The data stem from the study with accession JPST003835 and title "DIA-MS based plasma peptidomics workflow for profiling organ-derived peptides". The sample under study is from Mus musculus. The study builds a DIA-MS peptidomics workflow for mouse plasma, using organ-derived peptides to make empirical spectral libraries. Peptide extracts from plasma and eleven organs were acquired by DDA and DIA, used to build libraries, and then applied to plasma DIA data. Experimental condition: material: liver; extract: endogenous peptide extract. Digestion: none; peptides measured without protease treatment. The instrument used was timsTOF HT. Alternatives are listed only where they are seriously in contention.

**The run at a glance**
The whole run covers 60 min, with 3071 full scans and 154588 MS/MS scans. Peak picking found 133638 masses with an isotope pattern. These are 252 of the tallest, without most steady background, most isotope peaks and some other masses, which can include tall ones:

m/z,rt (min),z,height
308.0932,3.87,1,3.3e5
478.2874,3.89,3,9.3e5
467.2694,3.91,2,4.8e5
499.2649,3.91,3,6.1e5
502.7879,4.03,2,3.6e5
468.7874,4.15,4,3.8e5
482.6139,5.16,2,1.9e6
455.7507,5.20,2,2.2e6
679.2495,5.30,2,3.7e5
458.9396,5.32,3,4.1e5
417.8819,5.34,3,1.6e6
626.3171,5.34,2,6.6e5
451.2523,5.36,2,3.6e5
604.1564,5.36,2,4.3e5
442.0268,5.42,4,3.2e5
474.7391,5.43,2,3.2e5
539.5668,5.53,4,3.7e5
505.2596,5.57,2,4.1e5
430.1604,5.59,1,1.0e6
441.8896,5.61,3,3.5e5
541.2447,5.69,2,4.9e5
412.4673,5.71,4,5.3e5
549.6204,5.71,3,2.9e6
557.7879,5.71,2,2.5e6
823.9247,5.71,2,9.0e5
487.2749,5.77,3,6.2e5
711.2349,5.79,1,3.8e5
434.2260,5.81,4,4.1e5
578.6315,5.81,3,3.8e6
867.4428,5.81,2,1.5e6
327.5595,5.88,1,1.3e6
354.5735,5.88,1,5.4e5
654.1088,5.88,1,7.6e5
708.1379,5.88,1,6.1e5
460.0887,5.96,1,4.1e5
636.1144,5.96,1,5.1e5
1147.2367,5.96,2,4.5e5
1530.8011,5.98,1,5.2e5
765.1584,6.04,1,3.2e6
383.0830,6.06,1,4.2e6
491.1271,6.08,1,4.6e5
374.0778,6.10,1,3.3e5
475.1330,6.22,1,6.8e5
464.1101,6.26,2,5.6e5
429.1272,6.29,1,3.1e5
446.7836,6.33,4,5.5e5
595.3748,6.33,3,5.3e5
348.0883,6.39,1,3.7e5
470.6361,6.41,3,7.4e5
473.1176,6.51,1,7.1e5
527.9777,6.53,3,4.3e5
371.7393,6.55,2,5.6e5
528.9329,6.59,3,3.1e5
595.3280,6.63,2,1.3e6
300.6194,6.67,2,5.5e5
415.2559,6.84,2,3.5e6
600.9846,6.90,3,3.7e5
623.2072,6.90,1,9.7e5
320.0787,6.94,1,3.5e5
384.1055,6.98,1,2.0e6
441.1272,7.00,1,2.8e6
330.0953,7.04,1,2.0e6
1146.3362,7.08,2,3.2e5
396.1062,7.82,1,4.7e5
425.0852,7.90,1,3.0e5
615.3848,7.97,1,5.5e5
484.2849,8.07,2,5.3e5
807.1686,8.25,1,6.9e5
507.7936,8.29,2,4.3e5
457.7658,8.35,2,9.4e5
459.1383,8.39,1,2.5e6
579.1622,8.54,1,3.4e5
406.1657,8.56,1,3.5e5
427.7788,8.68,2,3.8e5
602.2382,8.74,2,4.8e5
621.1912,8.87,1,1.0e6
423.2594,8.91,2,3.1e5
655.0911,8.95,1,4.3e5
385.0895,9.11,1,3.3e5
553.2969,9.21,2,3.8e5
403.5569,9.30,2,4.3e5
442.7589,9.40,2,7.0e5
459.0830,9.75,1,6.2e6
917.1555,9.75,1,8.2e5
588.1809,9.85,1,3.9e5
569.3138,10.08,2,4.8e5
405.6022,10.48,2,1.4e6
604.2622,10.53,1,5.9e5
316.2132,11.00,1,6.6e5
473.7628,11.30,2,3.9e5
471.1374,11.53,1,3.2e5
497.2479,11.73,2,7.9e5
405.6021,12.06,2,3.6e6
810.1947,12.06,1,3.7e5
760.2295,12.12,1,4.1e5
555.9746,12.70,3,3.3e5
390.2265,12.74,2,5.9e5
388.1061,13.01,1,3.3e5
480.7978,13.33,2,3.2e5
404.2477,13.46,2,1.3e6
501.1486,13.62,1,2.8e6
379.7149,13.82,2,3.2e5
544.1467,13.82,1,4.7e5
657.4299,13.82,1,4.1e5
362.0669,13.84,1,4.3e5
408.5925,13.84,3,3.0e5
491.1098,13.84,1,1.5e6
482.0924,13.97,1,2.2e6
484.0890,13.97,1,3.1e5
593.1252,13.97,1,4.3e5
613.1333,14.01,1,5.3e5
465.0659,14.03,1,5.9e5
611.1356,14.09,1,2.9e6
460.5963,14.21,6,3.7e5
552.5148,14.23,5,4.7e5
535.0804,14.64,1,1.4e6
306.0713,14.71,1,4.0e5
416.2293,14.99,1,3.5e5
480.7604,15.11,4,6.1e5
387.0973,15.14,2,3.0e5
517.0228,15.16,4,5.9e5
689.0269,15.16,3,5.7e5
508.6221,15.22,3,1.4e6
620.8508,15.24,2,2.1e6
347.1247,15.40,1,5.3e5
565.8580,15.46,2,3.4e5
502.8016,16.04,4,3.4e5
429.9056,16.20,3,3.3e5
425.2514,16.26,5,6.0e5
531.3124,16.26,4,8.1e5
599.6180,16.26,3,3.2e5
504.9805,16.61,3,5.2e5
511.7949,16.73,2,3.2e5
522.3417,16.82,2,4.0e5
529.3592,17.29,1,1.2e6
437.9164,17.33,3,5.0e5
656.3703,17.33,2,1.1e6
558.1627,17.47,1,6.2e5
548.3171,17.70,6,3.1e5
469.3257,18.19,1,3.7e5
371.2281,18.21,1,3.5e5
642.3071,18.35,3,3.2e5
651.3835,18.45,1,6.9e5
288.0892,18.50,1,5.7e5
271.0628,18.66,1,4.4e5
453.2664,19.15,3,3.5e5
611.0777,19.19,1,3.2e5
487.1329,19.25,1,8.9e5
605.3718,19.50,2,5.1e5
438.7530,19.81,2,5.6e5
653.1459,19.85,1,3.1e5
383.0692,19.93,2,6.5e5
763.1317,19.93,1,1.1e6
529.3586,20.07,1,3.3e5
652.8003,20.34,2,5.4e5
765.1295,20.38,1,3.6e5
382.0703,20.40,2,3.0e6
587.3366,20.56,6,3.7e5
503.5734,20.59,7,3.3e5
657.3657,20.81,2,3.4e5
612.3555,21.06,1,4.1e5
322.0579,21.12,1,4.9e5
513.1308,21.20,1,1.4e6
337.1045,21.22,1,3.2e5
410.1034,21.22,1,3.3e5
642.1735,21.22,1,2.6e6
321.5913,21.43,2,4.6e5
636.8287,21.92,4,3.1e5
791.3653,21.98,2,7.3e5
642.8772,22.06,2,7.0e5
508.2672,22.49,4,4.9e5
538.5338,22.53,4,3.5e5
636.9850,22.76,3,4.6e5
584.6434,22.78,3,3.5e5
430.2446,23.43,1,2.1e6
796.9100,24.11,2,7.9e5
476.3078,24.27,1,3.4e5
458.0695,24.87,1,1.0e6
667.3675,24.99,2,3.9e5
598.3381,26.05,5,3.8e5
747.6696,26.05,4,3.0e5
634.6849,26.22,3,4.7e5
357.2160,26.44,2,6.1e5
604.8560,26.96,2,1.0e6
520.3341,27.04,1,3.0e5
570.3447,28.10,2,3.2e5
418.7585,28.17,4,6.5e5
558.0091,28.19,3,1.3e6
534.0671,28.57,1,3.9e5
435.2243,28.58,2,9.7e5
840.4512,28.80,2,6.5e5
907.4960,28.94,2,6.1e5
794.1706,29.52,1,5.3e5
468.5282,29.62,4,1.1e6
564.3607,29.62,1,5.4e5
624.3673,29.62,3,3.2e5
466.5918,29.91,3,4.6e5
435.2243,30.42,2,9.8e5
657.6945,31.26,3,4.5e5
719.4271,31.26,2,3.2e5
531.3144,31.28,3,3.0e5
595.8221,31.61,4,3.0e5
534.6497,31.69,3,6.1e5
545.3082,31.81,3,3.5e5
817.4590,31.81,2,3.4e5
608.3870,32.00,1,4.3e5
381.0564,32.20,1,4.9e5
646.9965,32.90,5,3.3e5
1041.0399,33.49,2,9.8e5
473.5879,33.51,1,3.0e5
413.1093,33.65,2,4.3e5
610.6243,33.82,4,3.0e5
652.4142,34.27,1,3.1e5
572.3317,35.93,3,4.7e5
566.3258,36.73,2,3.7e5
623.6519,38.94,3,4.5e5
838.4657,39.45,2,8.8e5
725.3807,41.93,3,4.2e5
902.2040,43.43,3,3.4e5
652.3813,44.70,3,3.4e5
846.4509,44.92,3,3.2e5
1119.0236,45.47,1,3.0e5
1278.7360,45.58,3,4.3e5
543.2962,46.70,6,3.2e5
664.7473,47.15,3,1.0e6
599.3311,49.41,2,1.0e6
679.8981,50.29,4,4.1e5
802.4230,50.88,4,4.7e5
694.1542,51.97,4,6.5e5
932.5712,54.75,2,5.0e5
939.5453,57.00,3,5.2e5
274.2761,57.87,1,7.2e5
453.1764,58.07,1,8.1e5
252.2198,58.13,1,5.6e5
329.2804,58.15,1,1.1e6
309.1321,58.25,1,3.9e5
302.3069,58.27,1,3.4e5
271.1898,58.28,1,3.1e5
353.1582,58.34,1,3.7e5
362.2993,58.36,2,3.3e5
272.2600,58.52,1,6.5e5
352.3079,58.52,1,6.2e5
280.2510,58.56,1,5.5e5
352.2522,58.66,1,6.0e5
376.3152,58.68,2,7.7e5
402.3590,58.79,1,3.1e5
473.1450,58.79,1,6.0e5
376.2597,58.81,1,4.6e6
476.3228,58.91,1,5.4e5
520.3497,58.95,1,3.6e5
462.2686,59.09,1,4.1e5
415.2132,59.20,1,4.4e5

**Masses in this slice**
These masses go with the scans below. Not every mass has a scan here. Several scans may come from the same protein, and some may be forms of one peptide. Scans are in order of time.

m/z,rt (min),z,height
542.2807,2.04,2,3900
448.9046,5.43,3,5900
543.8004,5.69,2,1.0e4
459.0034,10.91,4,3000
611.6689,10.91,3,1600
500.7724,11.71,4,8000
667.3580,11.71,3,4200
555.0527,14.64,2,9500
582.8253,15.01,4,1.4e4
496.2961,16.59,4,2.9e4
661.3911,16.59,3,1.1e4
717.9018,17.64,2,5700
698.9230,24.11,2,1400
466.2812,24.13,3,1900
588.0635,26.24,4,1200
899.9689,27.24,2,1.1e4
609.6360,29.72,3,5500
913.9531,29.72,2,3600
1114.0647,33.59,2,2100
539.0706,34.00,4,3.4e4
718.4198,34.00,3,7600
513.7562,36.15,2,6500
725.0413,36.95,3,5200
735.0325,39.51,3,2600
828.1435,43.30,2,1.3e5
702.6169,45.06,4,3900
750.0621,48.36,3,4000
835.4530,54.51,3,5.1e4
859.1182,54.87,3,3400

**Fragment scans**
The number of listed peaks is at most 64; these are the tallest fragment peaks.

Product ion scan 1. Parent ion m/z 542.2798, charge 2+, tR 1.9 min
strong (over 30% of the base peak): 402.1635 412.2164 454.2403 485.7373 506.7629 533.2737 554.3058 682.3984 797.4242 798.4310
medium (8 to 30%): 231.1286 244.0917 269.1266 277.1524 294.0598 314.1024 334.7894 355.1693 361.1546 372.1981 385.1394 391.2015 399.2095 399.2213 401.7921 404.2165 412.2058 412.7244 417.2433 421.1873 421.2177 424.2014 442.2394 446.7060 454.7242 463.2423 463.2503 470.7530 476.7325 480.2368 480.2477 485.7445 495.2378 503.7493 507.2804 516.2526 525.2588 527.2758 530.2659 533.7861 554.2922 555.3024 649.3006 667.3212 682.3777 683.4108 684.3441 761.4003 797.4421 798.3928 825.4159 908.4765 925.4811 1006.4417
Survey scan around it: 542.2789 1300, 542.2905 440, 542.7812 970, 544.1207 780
Proposed peptides:
* ASQDKHREL (0.99)
From: Acylcarnitine hydrolase (Ces2c, Q91WG0)
What each peak is: y3 = 417.2433; y4 = 554.3058; y5 = 682.3984; y6 = 797.4242; y6²⁺ = 399.2213; y7 = 925.4811; y7²⁺ = 463.2423; y8²⁺ = 506.7629; b4 = 402.1635; b5 = 530.2659; b6 = 667.3212; b7²⁺ = 412.2164; b8²⁺ = 476.7325; y7-NH3 = 908.4765; y7-H2O²⁺ = 454.2403; y7-NH3²⁺ = 454.7242; b3-H2O = 269.1266; b4-NH3 = 385.1394; b6-H2O = 649.3006; prec-H2O²⁺ = 533.2737; int(QD) = 244.0917

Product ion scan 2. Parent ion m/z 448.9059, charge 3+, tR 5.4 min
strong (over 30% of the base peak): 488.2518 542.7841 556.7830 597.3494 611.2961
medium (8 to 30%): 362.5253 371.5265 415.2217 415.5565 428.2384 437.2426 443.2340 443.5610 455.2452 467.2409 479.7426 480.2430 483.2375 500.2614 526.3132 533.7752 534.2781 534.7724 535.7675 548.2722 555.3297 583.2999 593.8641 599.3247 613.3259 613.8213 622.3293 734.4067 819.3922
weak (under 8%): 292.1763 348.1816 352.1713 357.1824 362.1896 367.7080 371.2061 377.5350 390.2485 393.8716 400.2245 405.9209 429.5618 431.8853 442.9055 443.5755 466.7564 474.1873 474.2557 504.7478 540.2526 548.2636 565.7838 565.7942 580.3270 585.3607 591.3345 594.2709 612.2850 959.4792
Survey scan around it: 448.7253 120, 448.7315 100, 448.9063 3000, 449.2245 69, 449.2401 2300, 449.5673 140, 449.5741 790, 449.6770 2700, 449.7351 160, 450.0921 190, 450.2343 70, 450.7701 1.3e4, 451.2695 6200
Proposed peptides:
* RYYQHARHLT (0.99)
From: Glycogen [starch] synthase, liver (Gys2, Q8VCB3)
What each peak is: y4 = 526.3132; y5 = 597.3494; y6 = 734.4067; y6²⁺ = 367.7080; b3 = 483.2375; b4 = 611.2961; b6 = 819.3922; b7²⁺ = 488.2518; b8²⁺ = 556.7830; b9²⁺ = 613.3259; y5-NH3 = 580.3270; b4-NH3 = 594.2709; b7-NH3²⁺ = 479.7426; b8-NH3²⁺ = 548.2636; a2 = 292.1763; a3 = 455.2452; a4 = 583.2999; prec-H2O³⁺ = 442.9055

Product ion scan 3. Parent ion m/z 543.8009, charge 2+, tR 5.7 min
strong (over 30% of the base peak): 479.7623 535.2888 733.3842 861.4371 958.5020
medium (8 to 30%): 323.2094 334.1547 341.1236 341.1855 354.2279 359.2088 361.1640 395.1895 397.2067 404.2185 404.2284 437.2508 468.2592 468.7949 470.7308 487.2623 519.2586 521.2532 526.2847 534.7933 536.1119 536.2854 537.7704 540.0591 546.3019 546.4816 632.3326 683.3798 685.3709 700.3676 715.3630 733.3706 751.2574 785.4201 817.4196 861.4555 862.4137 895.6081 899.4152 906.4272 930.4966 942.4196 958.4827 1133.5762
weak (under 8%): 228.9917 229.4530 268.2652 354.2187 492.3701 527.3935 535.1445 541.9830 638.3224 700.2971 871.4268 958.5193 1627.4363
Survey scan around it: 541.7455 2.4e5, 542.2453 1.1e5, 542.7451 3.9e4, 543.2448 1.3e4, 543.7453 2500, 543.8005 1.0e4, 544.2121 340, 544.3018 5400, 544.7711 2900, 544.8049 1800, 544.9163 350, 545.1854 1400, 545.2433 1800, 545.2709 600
Proposed peptides:
* KPQTLDTQR (0.99)
From: Choline dehydrogenase, mitochondrial (Chdh, Q8BJ64)
What each peak is: y3 = 404.2284; y4 = 519.2586; y5 = 632.3326; y6 = 733.3842; y7 = 861.4371; y8 = 958.5020; y8²⁺ = 479.7623; b3 = 354.2187; b6 = 683.3798; y6-H2O = 715.3630; b4-H2O = 437.2508; prec-H2O²⁺ = 534.7933; prec-NH3²⁺ = 535.2888

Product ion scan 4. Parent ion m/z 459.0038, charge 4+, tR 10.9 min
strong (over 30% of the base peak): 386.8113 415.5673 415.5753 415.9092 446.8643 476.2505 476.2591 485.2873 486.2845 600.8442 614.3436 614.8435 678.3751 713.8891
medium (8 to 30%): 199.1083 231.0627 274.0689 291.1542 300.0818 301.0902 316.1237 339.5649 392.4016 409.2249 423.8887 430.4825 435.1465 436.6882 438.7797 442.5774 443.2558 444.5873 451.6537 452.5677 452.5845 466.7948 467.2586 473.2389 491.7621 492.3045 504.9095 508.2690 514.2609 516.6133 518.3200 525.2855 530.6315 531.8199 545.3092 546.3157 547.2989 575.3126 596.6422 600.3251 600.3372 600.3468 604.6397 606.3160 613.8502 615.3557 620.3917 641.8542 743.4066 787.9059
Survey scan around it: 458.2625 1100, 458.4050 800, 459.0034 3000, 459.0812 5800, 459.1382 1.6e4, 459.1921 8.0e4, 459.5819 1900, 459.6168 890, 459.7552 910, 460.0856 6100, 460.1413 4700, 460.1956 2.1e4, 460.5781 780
Proposed peptides:
* VSRGKTNHPLHQAFLQ (0.90)
From: Choline dehydrogenase, mitochondrial (Chdh, Q8BJ64)
What each peak is: y5 = 606.3160; b7 = 743.4066; b11²⁺ = 614.3436; b12²⁺ = 678.3751; b12³⁺ = 452.5845; b13²⁺ = 713.8891; b13³⁺ = 476.2591; b14³⁺ = 525.2855; b11²⁺ isotope = 614.8435

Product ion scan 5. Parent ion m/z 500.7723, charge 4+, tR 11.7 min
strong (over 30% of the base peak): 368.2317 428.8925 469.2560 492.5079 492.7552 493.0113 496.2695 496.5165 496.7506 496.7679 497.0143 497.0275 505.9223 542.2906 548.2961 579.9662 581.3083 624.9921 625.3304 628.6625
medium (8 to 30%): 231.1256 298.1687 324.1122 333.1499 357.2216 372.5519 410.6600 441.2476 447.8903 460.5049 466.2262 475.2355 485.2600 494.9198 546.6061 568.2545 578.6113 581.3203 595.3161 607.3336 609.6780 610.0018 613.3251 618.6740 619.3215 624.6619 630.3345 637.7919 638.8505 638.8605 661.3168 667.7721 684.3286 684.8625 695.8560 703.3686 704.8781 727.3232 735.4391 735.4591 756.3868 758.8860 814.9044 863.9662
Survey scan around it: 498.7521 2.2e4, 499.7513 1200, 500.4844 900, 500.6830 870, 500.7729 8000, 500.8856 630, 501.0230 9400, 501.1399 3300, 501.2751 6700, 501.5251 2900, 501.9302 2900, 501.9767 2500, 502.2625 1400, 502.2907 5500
Proposed peptides:
* KTEVHESYYKHLKPLQ (0.90)
From: Peroxisomal acyl-coenzyme A oxidase 1 (Acox1, Q9R0H0)
What each peak is: y3 = 357.2216; y6 = 735.4591; y6²⁺ = 368.2317; y10²⁺ = 638.8605; y11²⁺ = 703.3686; y11³⁺ = 469.2560; y15³⁺ = 624.6619; b5 = 595.3161; b5²⁺ = 298.1687; b12³⁺ = 505.9223; b15³⁺ = 618.6740; y10-NH3²⁺ = 630.3345; prec-H2O⁴⁺ = 496.2695; prec-NH3⁴⁺ = 496.5165; prec-NH3⁴⁺ isotope = 496.7679; prec-NH3⁴⁺ 2nd isotope = 497.0143; y15³⁺ isotope = 624.9921; y15³⁺ 2nd isotope = 625.3304

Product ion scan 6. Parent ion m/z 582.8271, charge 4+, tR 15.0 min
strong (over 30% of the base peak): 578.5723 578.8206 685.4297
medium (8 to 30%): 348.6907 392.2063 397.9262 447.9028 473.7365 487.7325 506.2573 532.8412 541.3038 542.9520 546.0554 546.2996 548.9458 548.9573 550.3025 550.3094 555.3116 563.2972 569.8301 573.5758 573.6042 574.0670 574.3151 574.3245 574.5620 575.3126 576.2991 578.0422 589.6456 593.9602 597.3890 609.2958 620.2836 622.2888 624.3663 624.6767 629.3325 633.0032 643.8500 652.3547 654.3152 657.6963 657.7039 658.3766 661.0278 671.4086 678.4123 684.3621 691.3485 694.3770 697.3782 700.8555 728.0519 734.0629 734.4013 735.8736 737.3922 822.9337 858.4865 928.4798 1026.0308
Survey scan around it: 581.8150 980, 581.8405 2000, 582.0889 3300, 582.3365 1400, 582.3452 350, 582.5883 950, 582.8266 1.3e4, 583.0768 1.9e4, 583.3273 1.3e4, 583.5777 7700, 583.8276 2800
Proposed peptides:
* KTEVHESYYKHLKPLQSKL (0.60)
From: Peroxisomal acyl-coenzyme A oxidase 1 (Acox1, Q9R0H0), if the peptide is right
What each peak is: y6 = 685.4297; y10³⁺ = 397.9262; y18³⁺ = 734.0629; b8²⁺ = 487.7325; y14-H2O²⁺ = 858.4865; b17-H2O²⁺ = 1026.0308; prec-NH3⁴⁺ = 578.5723; prec-NH3⁴⁺ isotope = 578.8206; y18³⁺ isotope = 734.4013

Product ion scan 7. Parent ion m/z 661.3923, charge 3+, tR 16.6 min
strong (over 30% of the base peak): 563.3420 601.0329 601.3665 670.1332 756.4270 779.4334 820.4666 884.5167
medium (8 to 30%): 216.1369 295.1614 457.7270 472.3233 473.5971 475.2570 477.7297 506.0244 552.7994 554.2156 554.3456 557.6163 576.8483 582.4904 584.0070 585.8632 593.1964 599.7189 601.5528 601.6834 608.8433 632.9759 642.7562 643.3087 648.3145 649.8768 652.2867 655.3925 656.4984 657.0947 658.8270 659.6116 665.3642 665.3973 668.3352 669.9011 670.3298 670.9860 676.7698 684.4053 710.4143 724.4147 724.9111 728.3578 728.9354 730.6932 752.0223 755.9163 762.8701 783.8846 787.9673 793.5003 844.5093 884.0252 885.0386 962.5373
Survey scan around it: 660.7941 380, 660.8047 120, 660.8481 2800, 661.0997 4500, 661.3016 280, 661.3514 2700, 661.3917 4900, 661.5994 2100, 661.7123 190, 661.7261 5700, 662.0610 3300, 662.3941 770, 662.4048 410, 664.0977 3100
Proposed peptides:
* SKKKPDELRNLHKLLY (0.90)
From: Protein DEK (Dek, Q7TNV0)
What each peak is: y2 = 295.1614; y10²⁺ = 649.8768; y12²⁺ = 755.9163; y14²⁺ = 884.0252; b2 = 216.1369; b4 = 472.3233; b6 = 684.4053; b11²⁺ = 655.3925; b13²⁺ = 787.9673; b14²⁺ = 844.5093; y9-NH3²⁺ = 576.8483; b13-NH3²⁺ = 779.4334

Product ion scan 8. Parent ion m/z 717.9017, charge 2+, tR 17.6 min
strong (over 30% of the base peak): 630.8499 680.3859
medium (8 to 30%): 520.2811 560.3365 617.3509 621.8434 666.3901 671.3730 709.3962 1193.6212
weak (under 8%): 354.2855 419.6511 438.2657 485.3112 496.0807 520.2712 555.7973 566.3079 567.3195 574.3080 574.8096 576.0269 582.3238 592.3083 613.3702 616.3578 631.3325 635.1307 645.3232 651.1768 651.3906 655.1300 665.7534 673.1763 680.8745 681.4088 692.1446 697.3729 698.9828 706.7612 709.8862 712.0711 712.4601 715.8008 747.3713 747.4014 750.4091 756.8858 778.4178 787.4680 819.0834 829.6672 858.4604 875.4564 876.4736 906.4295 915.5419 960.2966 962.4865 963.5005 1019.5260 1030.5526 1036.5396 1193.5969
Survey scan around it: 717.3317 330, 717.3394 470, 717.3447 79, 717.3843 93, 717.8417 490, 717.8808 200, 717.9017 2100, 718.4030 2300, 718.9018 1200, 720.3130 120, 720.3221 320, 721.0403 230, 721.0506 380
Proposed peptides:
* KIYDQVQSGKLVG (0.99)
From: Peroxisomal acyl-coenzyme A oxidase 1 (Acox1, Q9R0H0)
What each peak is: y6 = 560.3365; y8 = 787.4680; y9 = 915.5419; y10 = 1030.5526; y11 = 1193.6212; b4 = 520.2811; b6 = 747.4014; b7 = 875.4564; b8 = 962.4865; b9 = 1019.5260; b10²⁺ = 574.3080; b11²⁺ = 630.8499; b12²⁺ = 680.3859; y7-NH3 = 671.3730; b11-H2O²⁺ = 621.8434; prec-NH3²⁺ = 709.3962

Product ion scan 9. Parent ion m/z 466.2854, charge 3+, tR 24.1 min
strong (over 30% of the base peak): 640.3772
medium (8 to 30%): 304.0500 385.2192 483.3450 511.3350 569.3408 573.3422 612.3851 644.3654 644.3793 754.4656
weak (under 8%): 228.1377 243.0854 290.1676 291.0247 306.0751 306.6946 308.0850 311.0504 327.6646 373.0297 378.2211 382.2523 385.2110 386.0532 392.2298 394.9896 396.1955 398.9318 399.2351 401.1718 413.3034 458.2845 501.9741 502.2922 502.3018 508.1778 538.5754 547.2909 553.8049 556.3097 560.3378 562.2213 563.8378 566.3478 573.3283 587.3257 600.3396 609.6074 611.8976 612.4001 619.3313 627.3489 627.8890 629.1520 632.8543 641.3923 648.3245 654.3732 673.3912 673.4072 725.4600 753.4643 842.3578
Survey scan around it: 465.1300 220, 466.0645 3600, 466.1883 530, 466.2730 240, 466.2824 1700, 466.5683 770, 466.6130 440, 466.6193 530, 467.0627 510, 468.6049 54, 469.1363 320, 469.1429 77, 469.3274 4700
Proposed peptides:
* AARLVEIAAKNLQ (0.99)
From: Peroxisomal acyl-coenzyme A oxidase 1 (Acox1, Q9R0H0)
What each peak is: y4 = 502.3018; y5 = 573.3422; y6 = 644.3793; y11²⁺ = 627.8890; b5 = 511.3350; b6 = 640.3772; b7 = 753.4643; b11²⁺ = 569.3408; y5-NH3 = 556.3097; y6-NH3 = 627.3489; b11-H2O²⁺ = 560.3378; a5 = 483.3450; a6 = 612.3851; int(EIAA) = 385.2110; int(AAKN) = 385.2192

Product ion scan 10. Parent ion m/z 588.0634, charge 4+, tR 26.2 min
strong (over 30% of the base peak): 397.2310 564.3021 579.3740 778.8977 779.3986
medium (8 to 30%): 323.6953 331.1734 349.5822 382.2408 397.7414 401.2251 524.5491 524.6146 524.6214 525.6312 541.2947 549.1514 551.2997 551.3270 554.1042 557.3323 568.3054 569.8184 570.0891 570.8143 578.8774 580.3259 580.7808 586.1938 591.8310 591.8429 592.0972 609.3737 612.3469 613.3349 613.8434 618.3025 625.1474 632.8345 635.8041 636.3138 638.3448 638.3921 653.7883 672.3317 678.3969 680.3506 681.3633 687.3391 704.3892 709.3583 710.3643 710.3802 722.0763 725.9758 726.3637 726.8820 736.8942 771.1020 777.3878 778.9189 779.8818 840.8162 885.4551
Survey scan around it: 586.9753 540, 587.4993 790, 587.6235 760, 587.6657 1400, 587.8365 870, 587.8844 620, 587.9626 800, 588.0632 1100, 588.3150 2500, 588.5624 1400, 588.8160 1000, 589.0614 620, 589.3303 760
Proposed peptides:
* APRSPAEAPLHVQSDPRRAFF (0.90)
From: Guanine nucleotide exchange factor subunit RIC1 (Ric1, Q69ZJ7)
What each peak is: y6²⁺ = 397.2310; y11²⁺ = 680.3506; y12²⁺ = 736.8942; y15²⁺ = 885.4551; b6 = 580.3259; b7 = 709.3583; b11²⁺ = 564.3021; b12²⁺ = 613.8434; b15²⁺ = 778.8977; b15²⁺ isotope = 779.3986

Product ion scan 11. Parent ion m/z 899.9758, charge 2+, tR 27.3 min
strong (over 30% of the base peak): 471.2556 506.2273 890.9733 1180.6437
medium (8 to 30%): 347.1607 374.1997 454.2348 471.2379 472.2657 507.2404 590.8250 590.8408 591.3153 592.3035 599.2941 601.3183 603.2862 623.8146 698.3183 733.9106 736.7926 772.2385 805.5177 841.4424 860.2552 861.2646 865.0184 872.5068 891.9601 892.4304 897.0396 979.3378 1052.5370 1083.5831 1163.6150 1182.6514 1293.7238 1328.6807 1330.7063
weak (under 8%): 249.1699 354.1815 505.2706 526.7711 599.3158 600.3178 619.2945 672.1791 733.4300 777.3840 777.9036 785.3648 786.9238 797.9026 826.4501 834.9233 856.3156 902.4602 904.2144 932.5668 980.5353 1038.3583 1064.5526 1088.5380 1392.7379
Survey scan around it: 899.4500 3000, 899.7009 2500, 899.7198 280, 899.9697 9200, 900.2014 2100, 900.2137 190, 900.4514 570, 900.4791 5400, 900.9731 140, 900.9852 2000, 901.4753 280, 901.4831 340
Proposed peptides:
* YLNDLPSQRIQPQQV (0.99)
From: Peroxisomal acyl-coenzyme A oxidase 1 (Acox1, Q9R0H0)
What each peak is: y3 = 374.1997; y4 = 471.2556; y5 = 599.3158; y9 = 1083.5831; y10 = 1180.6437; y10²⁺ = 590.8250; y11 = 1293.7238; b4 = 506.2273; b11 = 1328.6807; b14²⁺ = 841.4424; y4-NH3 = 454.2348; y10-NH3 = 1163.6150; b10-NH3²⁺ = 592.3035; prec-H2O²⁺ = 890.9733

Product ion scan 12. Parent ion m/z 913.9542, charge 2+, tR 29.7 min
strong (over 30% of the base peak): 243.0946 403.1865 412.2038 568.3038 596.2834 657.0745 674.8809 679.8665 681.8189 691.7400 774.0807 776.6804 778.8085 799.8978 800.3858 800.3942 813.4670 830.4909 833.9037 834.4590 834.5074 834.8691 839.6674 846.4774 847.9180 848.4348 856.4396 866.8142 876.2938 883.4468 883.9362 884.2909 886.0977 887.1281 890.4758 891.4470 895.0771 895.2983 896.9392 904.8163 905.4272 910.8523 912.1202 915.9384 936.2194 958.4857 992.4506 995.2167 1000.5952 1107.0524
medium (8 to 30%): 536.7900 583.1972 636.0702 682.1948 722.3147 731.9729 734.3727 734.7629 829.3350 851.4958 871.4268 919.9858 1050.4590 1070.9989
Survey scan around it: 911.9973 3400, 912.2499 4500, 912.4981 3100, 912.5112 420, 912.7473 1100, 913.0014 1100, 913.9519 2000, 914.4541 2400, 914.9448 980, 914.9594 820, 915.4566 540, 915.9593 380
Proposed peptides:
* DLPKNWDWRNVNGVN (0.90)
From: Cathepsin Z (Ctsz, Q9WUU7)
What each peak is: y4 = 403.1865; y8 = 958.4857; y13²⁺ = 799.8978; y14²⁺ = 856.4396; b5 = 568.3038; b14²⁺ = 847.9180; prec-NH3²⁺ = 905.4272; y13²⁺ isotope = 800.3942

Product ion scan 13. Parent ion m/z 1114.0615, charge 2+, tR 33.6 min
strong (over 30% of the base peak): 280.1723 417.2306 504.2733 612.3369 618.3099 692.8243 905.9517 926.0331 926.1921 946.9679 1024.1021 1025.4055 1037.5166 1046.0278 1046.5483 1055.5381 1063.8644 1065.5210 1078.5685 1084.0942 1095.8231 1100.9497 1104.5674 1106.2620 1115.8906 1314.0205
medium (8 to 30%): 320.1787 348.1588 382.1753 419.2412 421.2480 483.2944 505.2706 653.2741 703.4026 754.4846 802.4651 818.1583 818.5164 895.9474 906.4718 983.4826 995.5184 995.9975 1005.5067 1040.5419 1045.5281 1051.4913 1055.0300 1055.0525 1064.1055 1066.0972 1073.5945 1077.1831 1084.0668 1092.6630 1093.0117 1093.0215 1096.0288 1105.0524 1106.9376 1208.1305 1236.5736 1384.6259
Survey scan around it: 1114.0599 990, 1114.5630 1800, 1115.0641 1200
Proposed peptides:
* TTATYDPKTQEFILNSPTVT (0.90)
From: Peroxisomal acyl-coenzyme A oxidase 1 (Acox1, Q9R0H0)
What each peak is: y3 = 320.1787; y4 = 417.2306; y5 = 504.2733; y6 = 618.3099; b6 = 653.2741; b11 = 1236.5736; b16²⁺ = 905.9517; y19-NH3²⁺ = 1055.0300; b18-H2O²⁺ = 995.9975; b19-H2O²⁺ = 1045.5281; b19-NH3²⁺ = 1046.0278; prec-H2O²⁺ = 1105.0524

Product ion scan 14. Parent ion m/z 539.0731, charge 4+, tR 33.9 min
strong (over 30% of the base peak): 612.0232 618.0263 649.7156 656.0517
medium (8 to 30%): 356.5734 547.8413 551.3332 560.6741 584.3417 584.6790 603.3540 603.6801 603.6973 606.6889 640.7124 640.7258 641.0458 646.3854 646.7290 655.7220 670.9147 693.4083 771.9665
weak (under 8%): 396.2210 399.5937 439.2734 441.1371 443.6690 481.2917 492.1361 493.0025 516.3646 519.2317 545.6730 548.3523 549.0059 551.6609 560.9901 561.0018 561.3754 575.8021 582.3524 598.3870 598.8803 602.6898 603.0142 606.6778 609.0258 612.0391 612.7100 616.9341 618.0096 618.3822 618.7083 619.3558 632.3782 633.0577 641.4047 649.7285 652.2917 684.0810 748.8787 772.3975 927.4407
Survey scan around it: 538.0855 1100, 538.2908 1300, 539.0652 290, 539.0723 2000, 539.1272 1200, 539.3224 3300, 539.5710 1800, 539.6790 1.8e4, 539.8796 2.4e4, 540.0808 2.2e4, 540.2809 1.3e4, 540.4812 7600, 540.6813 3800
Proposed peptides:
* SRARKLPIATVFTTHATLLG (0.90)
From: Glycogen [starch] synthase, liver (Gys2, Q8VCB3)
What each peak is: b10²⁺ = 547.8413; b12²⁺ = 670.9147; b13³⁺ = 481.2917; b14²⁺ = 771.9665; b16³⁺ = 584.3417; b17³⁺ = 618.0263; b18³⁺ = 655.7220; b19³⁺ = 693.4083; b5-NH3 = 582.3524; b16³⁺ isotope = 584.6790

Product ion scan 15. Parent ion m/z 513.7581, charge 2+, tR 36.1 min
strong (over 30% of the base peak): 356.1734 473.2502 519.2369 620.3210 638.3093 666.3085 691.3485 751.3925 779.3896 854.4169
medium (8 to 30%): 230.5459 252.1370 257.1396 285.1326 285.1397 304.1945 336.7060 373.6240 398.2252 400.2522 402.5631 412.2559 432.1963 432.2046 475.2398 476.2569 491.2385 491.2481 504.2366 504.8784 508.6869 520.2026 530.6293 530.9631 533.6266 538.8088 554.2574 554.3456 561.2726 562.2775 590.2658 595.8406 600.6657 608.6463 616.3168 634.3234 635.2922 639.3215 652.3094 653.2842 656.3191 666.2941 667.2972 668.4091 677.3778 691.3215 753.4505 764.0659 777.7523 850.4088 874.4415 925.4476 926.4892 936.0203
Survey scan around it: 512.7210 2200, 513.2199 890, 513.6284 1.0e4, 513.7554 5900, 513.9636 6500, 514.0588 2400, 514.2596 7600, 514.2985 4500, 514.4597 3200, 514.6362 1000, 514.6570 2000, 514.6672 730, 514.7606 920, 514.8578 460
Proposed peptides:
* TAYAFHFLG (0.99)
From: Peroxisomal acyl-coenzyme A oxidase 1 (Acox1, Q9R0H0)
What each peak is: y4 = 473.2502; y5 = 620.3210; y6 = 691.3485; y7 = 854.4169; y8 = 925.4476; b5 = 554.2574; b6 = 691.3215; int(AFH) = 356.1734; int(FHF) = 432.2046; int(YAFH) = 519.2369

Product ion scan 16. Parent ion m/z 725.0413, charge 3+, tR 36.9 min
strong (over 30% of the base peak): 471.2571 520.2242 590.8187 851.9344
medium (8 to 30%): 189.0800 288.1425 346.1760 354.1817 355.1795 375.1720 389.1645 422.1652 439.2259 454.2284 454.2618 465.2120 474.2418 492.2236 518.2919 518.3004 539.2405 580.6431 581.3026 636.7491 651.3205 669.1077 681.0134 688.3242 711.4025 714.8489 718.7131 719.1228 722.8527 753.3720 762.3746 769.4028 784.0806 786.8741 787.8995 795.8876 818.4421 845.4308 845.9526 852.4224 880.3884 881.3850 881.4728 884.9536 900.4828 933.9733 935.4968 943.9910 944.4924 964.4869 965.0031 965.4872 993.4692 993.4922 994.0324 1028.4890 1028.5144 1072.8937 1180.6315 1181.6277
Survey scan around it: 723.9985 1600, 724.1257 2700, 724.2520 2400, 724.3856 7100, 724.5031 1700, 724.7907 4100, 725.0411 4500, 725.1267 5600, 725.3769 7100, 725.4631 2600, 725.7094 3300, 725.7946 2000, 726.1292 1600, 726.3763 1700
Against scan 11, the neutral mass is about 374.17 Da heavier. Shared peaks include scan 11's y4, y10 and y10²⁺. Moved by the same mass, divided by the ion's charge: that scan's b4 to 880.3884 (b8 here), b14²⁺ to 1028.5144 (b18²⁺ here).
Proposed peptides:
* GMVSYLNDLPSQRIQPQQV (0.99)
From: Peroxisomal acyl-coenzyme A oxidase 1 (Acox1, Q9R0H0)
What each peak is: y4 = 471.2571; y10 = 1180.6315; y10²⁺ = 590.8187; y14²⁺ = 818.4421; b3 = 288.1425; b4 = 375.1720; b6 = 651.3205; b8 = 880.3884; b9 = 993.4692; b14²⁺ = 787.8995; b15²⁺ = 851.9344; b17²⁺ = 964.4869; b18²⁺ = 1028.5144; y4-NH3 = 454.2284; b5-H2O = 520.2242; b13-NH3²⁺ = 722.8527; b8 isotope = 881.3850; y10 isotope = 1181.6277

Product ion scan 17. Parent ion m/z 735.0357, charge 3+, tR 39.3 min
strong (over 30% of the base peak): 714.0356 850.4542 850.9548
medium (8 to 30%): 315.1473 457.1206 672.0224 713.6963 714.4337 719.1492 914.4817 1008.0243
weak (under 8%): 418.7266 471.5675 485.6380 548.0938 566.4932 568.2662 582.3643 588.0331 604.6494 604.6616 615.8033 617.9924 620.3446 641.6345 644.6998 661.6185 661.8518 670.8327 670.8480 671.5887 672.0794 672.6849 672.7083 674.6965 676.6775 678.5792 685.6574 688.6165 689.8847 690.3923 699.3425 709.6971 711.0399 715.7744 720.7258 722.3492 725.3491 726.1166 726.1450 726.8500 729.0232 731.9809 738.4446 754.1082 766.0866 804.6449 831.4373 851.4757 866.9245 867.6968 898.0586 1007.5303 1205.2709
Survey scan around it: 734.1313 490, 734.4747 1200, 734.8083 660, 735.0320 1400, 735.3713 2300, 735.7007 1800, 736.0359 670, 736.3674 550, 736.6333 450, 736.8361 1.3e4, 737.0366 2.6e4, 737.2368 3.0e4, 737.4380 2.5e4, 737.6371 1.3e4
Proposed peptides:
* [+42.0106]-M[+15.9949]WQPATERLQHFQTMLK (0.90)
From: PTB-containing, cubilin and LRP1-interacting protein (Pid1, Q3UBG2)
What each peak is: y5 = 620.3446; y14²⁺ = 850.4542; y15²⁺ = 914.4817; y16²⁺ = 1007.5303; prec-CH4SO³⁺ = 713.6963; prec-H2O³⁺ = 729.0232; y14²⁺ isotope = 850.9548

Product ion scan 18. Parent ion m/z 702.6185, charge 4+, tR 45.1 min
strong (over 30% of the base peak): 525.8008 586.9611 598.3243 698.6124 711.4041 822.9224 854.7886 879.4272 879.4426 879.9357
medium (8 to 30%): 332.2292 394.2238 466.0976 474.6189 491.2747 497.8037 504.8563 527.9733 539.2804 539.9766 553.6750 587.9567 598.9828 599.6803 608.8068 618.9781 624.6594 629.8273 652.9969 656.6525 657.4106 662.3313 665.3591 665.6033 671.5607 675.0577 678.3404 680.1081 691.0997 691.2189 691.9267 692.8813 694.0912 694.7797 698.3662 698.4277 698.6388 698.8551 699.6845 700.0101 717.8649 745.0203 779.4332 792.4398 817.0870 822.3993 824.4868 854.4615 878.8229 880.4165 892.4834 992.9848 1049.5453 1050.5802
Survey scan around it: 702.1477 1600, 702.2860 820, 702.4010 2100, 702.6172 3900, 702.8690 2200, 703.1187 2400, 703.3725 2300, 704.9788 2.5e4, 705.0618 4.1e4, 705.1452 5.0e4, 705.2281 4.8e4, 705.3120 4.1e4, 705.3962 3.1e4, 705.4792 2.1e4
Proposed peptides:
* [+42.0106]-MNPDLRKERAAATFNPELITHILD (0.90)
From: Peroxisomal acyl-coenzyme A oxidase 1 (Acox1, Q9R0H0)
What each peak is: y5 = 598.3243; y6 = 711.4041; y7 = 824.4868; y9 = 1050.5802; y9²⁺ = 525.8008; b12²⁺ = 698.3662; b15²⁺ = 879.4426; b16³⁺ = 618.9781; b18³⁺ = 699.6845; b22³⁺ = 854.4615; b22³⁺ isotope = 854.7886

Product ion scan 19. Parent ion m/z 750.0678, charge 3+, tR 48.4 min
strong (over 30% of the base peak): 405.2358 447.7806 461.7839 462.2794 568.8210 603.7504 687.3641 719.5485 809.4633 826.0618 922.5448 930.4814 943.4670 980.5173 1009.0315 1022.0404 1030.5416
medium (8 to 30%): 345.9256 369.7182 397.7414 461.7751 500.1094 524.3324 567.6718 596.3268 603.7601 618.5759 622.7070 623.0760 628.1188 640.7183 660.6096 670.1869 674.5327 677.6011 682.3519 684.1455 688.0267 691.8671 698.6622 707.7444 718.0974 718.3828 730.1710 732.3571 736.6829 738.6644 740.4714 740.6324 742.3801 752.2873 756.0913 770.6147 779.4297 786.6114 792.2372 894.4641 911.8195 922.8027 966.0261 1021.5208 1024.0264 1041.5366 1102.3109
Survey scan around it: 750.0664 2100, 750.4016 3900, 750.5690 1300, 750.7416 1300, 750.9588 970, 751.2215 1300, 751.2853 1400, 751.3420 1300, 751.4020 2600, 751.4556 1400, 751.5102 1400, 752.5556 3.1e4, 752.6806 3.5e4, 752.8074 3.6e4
Proposed peptides:
* VTRPNAVALVDAFDFKDVTLG (0.90)
From: Peroxisomal acyl-coenzyme A oxidase 1 (Acox1, Q9R0H0)
What each peak is: y7 = 779.4297; y8 = 894.4641; y9 = 1041.5366; b7²⁺ = 369.7182; b8 = 809.4633; b8²⁺ = 405.2358; b9 = 922.5448; b9²⁺ = 461.7751; b11²⁺ = 568.8210; b17²⁺ = 930.4814; b19²⁺ = 1030.5416; b19-H2O²⁺ = 1021.5208; b19-NH3²⁺ = 1022.0404

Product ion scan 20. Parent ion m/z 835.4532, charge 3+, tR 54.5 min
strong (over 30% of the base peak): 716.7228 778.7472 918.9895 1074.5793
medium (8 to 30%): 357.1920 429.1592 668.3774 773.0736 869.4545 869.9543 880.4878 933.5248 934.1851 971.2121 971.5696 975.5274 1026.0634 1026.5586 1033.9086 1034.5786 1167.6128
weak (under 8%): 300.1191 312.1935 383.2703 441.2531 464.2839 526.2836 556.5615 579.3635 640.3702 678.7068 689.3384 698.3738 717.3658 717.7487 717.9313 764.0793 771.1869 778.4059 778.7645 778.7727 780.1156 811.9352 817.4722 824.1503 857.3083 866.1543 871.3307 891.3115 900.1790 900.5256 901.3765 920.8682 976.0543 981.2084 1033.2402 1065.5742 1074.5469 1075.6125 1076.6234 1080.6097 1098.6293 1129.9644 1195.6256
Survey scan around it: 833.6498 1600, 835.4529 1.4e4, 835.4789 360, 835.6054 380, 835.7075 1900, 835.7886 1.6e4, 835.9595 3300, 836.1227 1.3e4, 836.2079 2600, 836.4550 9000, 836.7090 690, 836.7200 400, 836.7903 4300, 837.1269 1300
Proposed peptides:
* AVWPTLVDINSLDSLTEAYKLR (0.99)
From: Peroxisomal acyl-coenzyme A oxidase 1 (Acox1, Q9R0H0)
What each peak is: y4 = 579.3635; y7 = 880.4878; y9 = 1080.6097; y10 = 1195.6256; y12²⁺ = 698.3738; y14²⁺ = 811.9352; y15²⁺ = 869.4545; y16²⁺ = 918.9895; y17²⁺ = 975.5274; y18²⁺ = 1026.0634; y19²⁺ = 1074.5793; y19³⁺ = 716.7228; y20²⁺ = 1167.6128; y20³⁺ = 778.7472; b3 = 357.1920; b6 = 668.3774; y19-H2O²⁺ = 1065.5742; int(PTL) = 312.1935; int(PTLVD) = 526.2836; y15²⁺ isotope = 869.9543; y18²⁺ isotope = 1026.5586

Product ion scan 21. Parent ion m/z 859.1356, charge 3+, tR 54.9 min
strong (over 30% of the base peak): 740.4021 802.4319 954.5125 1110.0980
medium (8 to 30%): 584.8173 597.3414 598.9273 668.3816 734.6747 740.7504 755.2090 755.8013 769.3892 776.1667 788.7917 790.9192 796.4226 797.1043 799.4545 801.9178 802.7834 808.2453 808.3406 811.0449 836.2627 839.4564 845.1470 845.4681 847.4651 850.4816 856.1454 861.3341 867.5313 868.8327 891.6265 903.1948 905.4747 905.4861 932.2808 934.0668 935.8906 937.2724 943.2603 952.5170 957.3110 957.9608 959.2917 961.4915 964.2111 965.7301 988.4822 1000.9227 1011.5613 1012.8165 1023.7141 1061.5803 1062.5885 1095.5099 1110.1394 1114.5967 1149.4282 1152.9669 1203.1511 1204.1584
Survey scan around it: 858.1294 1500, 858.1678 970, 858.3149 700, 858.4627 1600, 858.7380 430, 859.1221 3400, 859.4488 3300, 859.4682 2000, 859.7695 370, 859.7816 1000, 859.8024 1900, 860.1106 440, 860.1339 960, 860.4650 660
Compared with scan 20, the neutral mass is about 71.05 Da heavier. The peaks in common include scan 20's b6. Moved by the same mass, divided by the ion's charge: that scan's y14²⁺ to 847.4651 (y15²⁺ here), y16²⁺ to 954.5125 (y17²⁺ here), y18²⁺ to 1061.5803 (y19²⁺ here), y19²⁺ to 1110.0980 (y20²⁺ here), y19³⁺ to 740.4021 (y20³⁺ here).
Proposed peptides:
* AVWPTLVDINSLDSLTEAYKLRA (0.90)
From: Peroxisomal acyl-coenzyme A oxidase 1 (Acox1, Q9R0H0)
What each peak is: y7 = 850.4816; y14²⁺ = 790.9192; y15²⁺ = 847.4651; y17²⁺ = 954.5125; y19²⁺ = 1061.5803; y20²⁺ = 1110.0980; y20³⁺ = 740.4021; y21²⁺ = 1203.1511; y21³⁺ = 802.4319; b6 = 668.3816

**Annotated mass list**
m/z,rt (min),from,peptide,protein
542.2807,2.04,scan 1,ASQDKHREL,Ces2c
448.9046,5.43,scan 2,RYYQHARHLT,Gys2
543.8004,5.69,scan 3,KPQTLDTQR,Chdh
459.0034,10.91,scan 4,VSRGKTNHPLHQAFLQ,Chdh
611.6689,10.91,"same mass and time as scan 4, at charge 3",VSRGKTNHPLHQAFLQ,Chdh
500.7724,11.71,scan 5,KTEVHESYYKHLKPLQ,Acox1
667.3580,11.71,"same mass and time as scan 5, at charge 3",KTEVHESYYKHLKPLQ,Acox1
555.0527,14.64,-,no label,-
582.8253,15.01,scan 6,KTEVHESYYKHLKPLQSKL (uncertain),"Acox1, if the peptide is right"
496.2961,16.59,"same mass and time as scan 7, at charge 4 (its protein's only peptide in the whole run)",SKKKPDELRNLHKLLY,Dek (rests on one peptide)
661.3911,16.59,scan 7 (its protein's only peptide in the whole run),SKKKPDELRNLHKLLY,Dek (rests on one peptide)
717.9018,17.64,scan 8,KIYDQVQSGKLVG,Acox1
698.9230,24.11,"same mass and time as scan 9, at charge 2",AARLVEIAAKNLQ,Acox1
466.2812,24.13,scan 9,AARLVEIAAKNLQ,Acox1
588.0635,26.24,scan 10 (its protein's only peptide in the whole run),APRSPAEAPLHVQSDPRRAFF,Ric1 (rests on one peptide)
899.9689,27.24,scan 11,YLNDLPSQRIQPQQV,Acox1
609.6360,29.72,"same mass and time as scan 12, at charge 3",DLPKNWDWRNVNGVN,Ctsz
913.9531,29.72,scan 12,DLPKNWDWRNVNGVN,Ctsz
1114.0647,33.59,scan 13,TTATYDPKTQEFILNSPTVT,Acox1
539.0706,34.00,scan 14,SRARKLPIATVFTTHATLLG,Gys2
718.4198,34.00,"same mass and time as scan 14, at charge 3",SRARKLPIATVFTTHATLLG,Gys2
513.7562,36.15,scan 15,TAYAFHFLG,Acox1
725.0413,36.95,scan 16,GMVSYLNDLPSQRIQPQQV,Acox1
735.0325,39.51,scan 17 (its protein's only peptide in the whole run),[+42.0106]-M[+15.9949]WQPATERLQHFQTMLK,Pid1 (rests on one peptide)
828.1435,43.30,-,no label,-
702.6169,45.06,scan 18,[+42.0106]-MNPDLRKERAAATFNPELITHILD,Acox1
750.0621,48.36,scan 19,VTRPNAVALVDAFDFKDVTLG,Acox1
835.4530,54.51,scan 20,AVWPTLVDINSLDSLTEAYKLR,Acox1
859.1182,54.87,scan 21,AVWPTLVDINSLDSLTEAYKLRA,Acox1

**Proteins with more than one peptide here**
- Scans 2 and 14: 2 peptides of Glycogen [starch] synthase, liver (Gys2, Q8VCB3). These scans cover residues 191-210 and 603-612 of its 704 residues.
- Scans 3 and 4: 2 peptides of Choline dehydrogenase, mitochondrial (Chdh, Q8BJ64). These scans cover residues 191-206 and 588-596 of its 596 residues.
- Scans 5, 8, 9, 11, 13, 15, 16, 18, 19, 20 and 21: 11 peptides of Peroxisomal acyl-coenzyme A oxidase 1 (Acox1, Q9R0H0). These scans cover residues 1-24, 152-171, 337-345, 437-503, 598-618 and 643-658 of its 661 residues. Scan 6 may belong here too.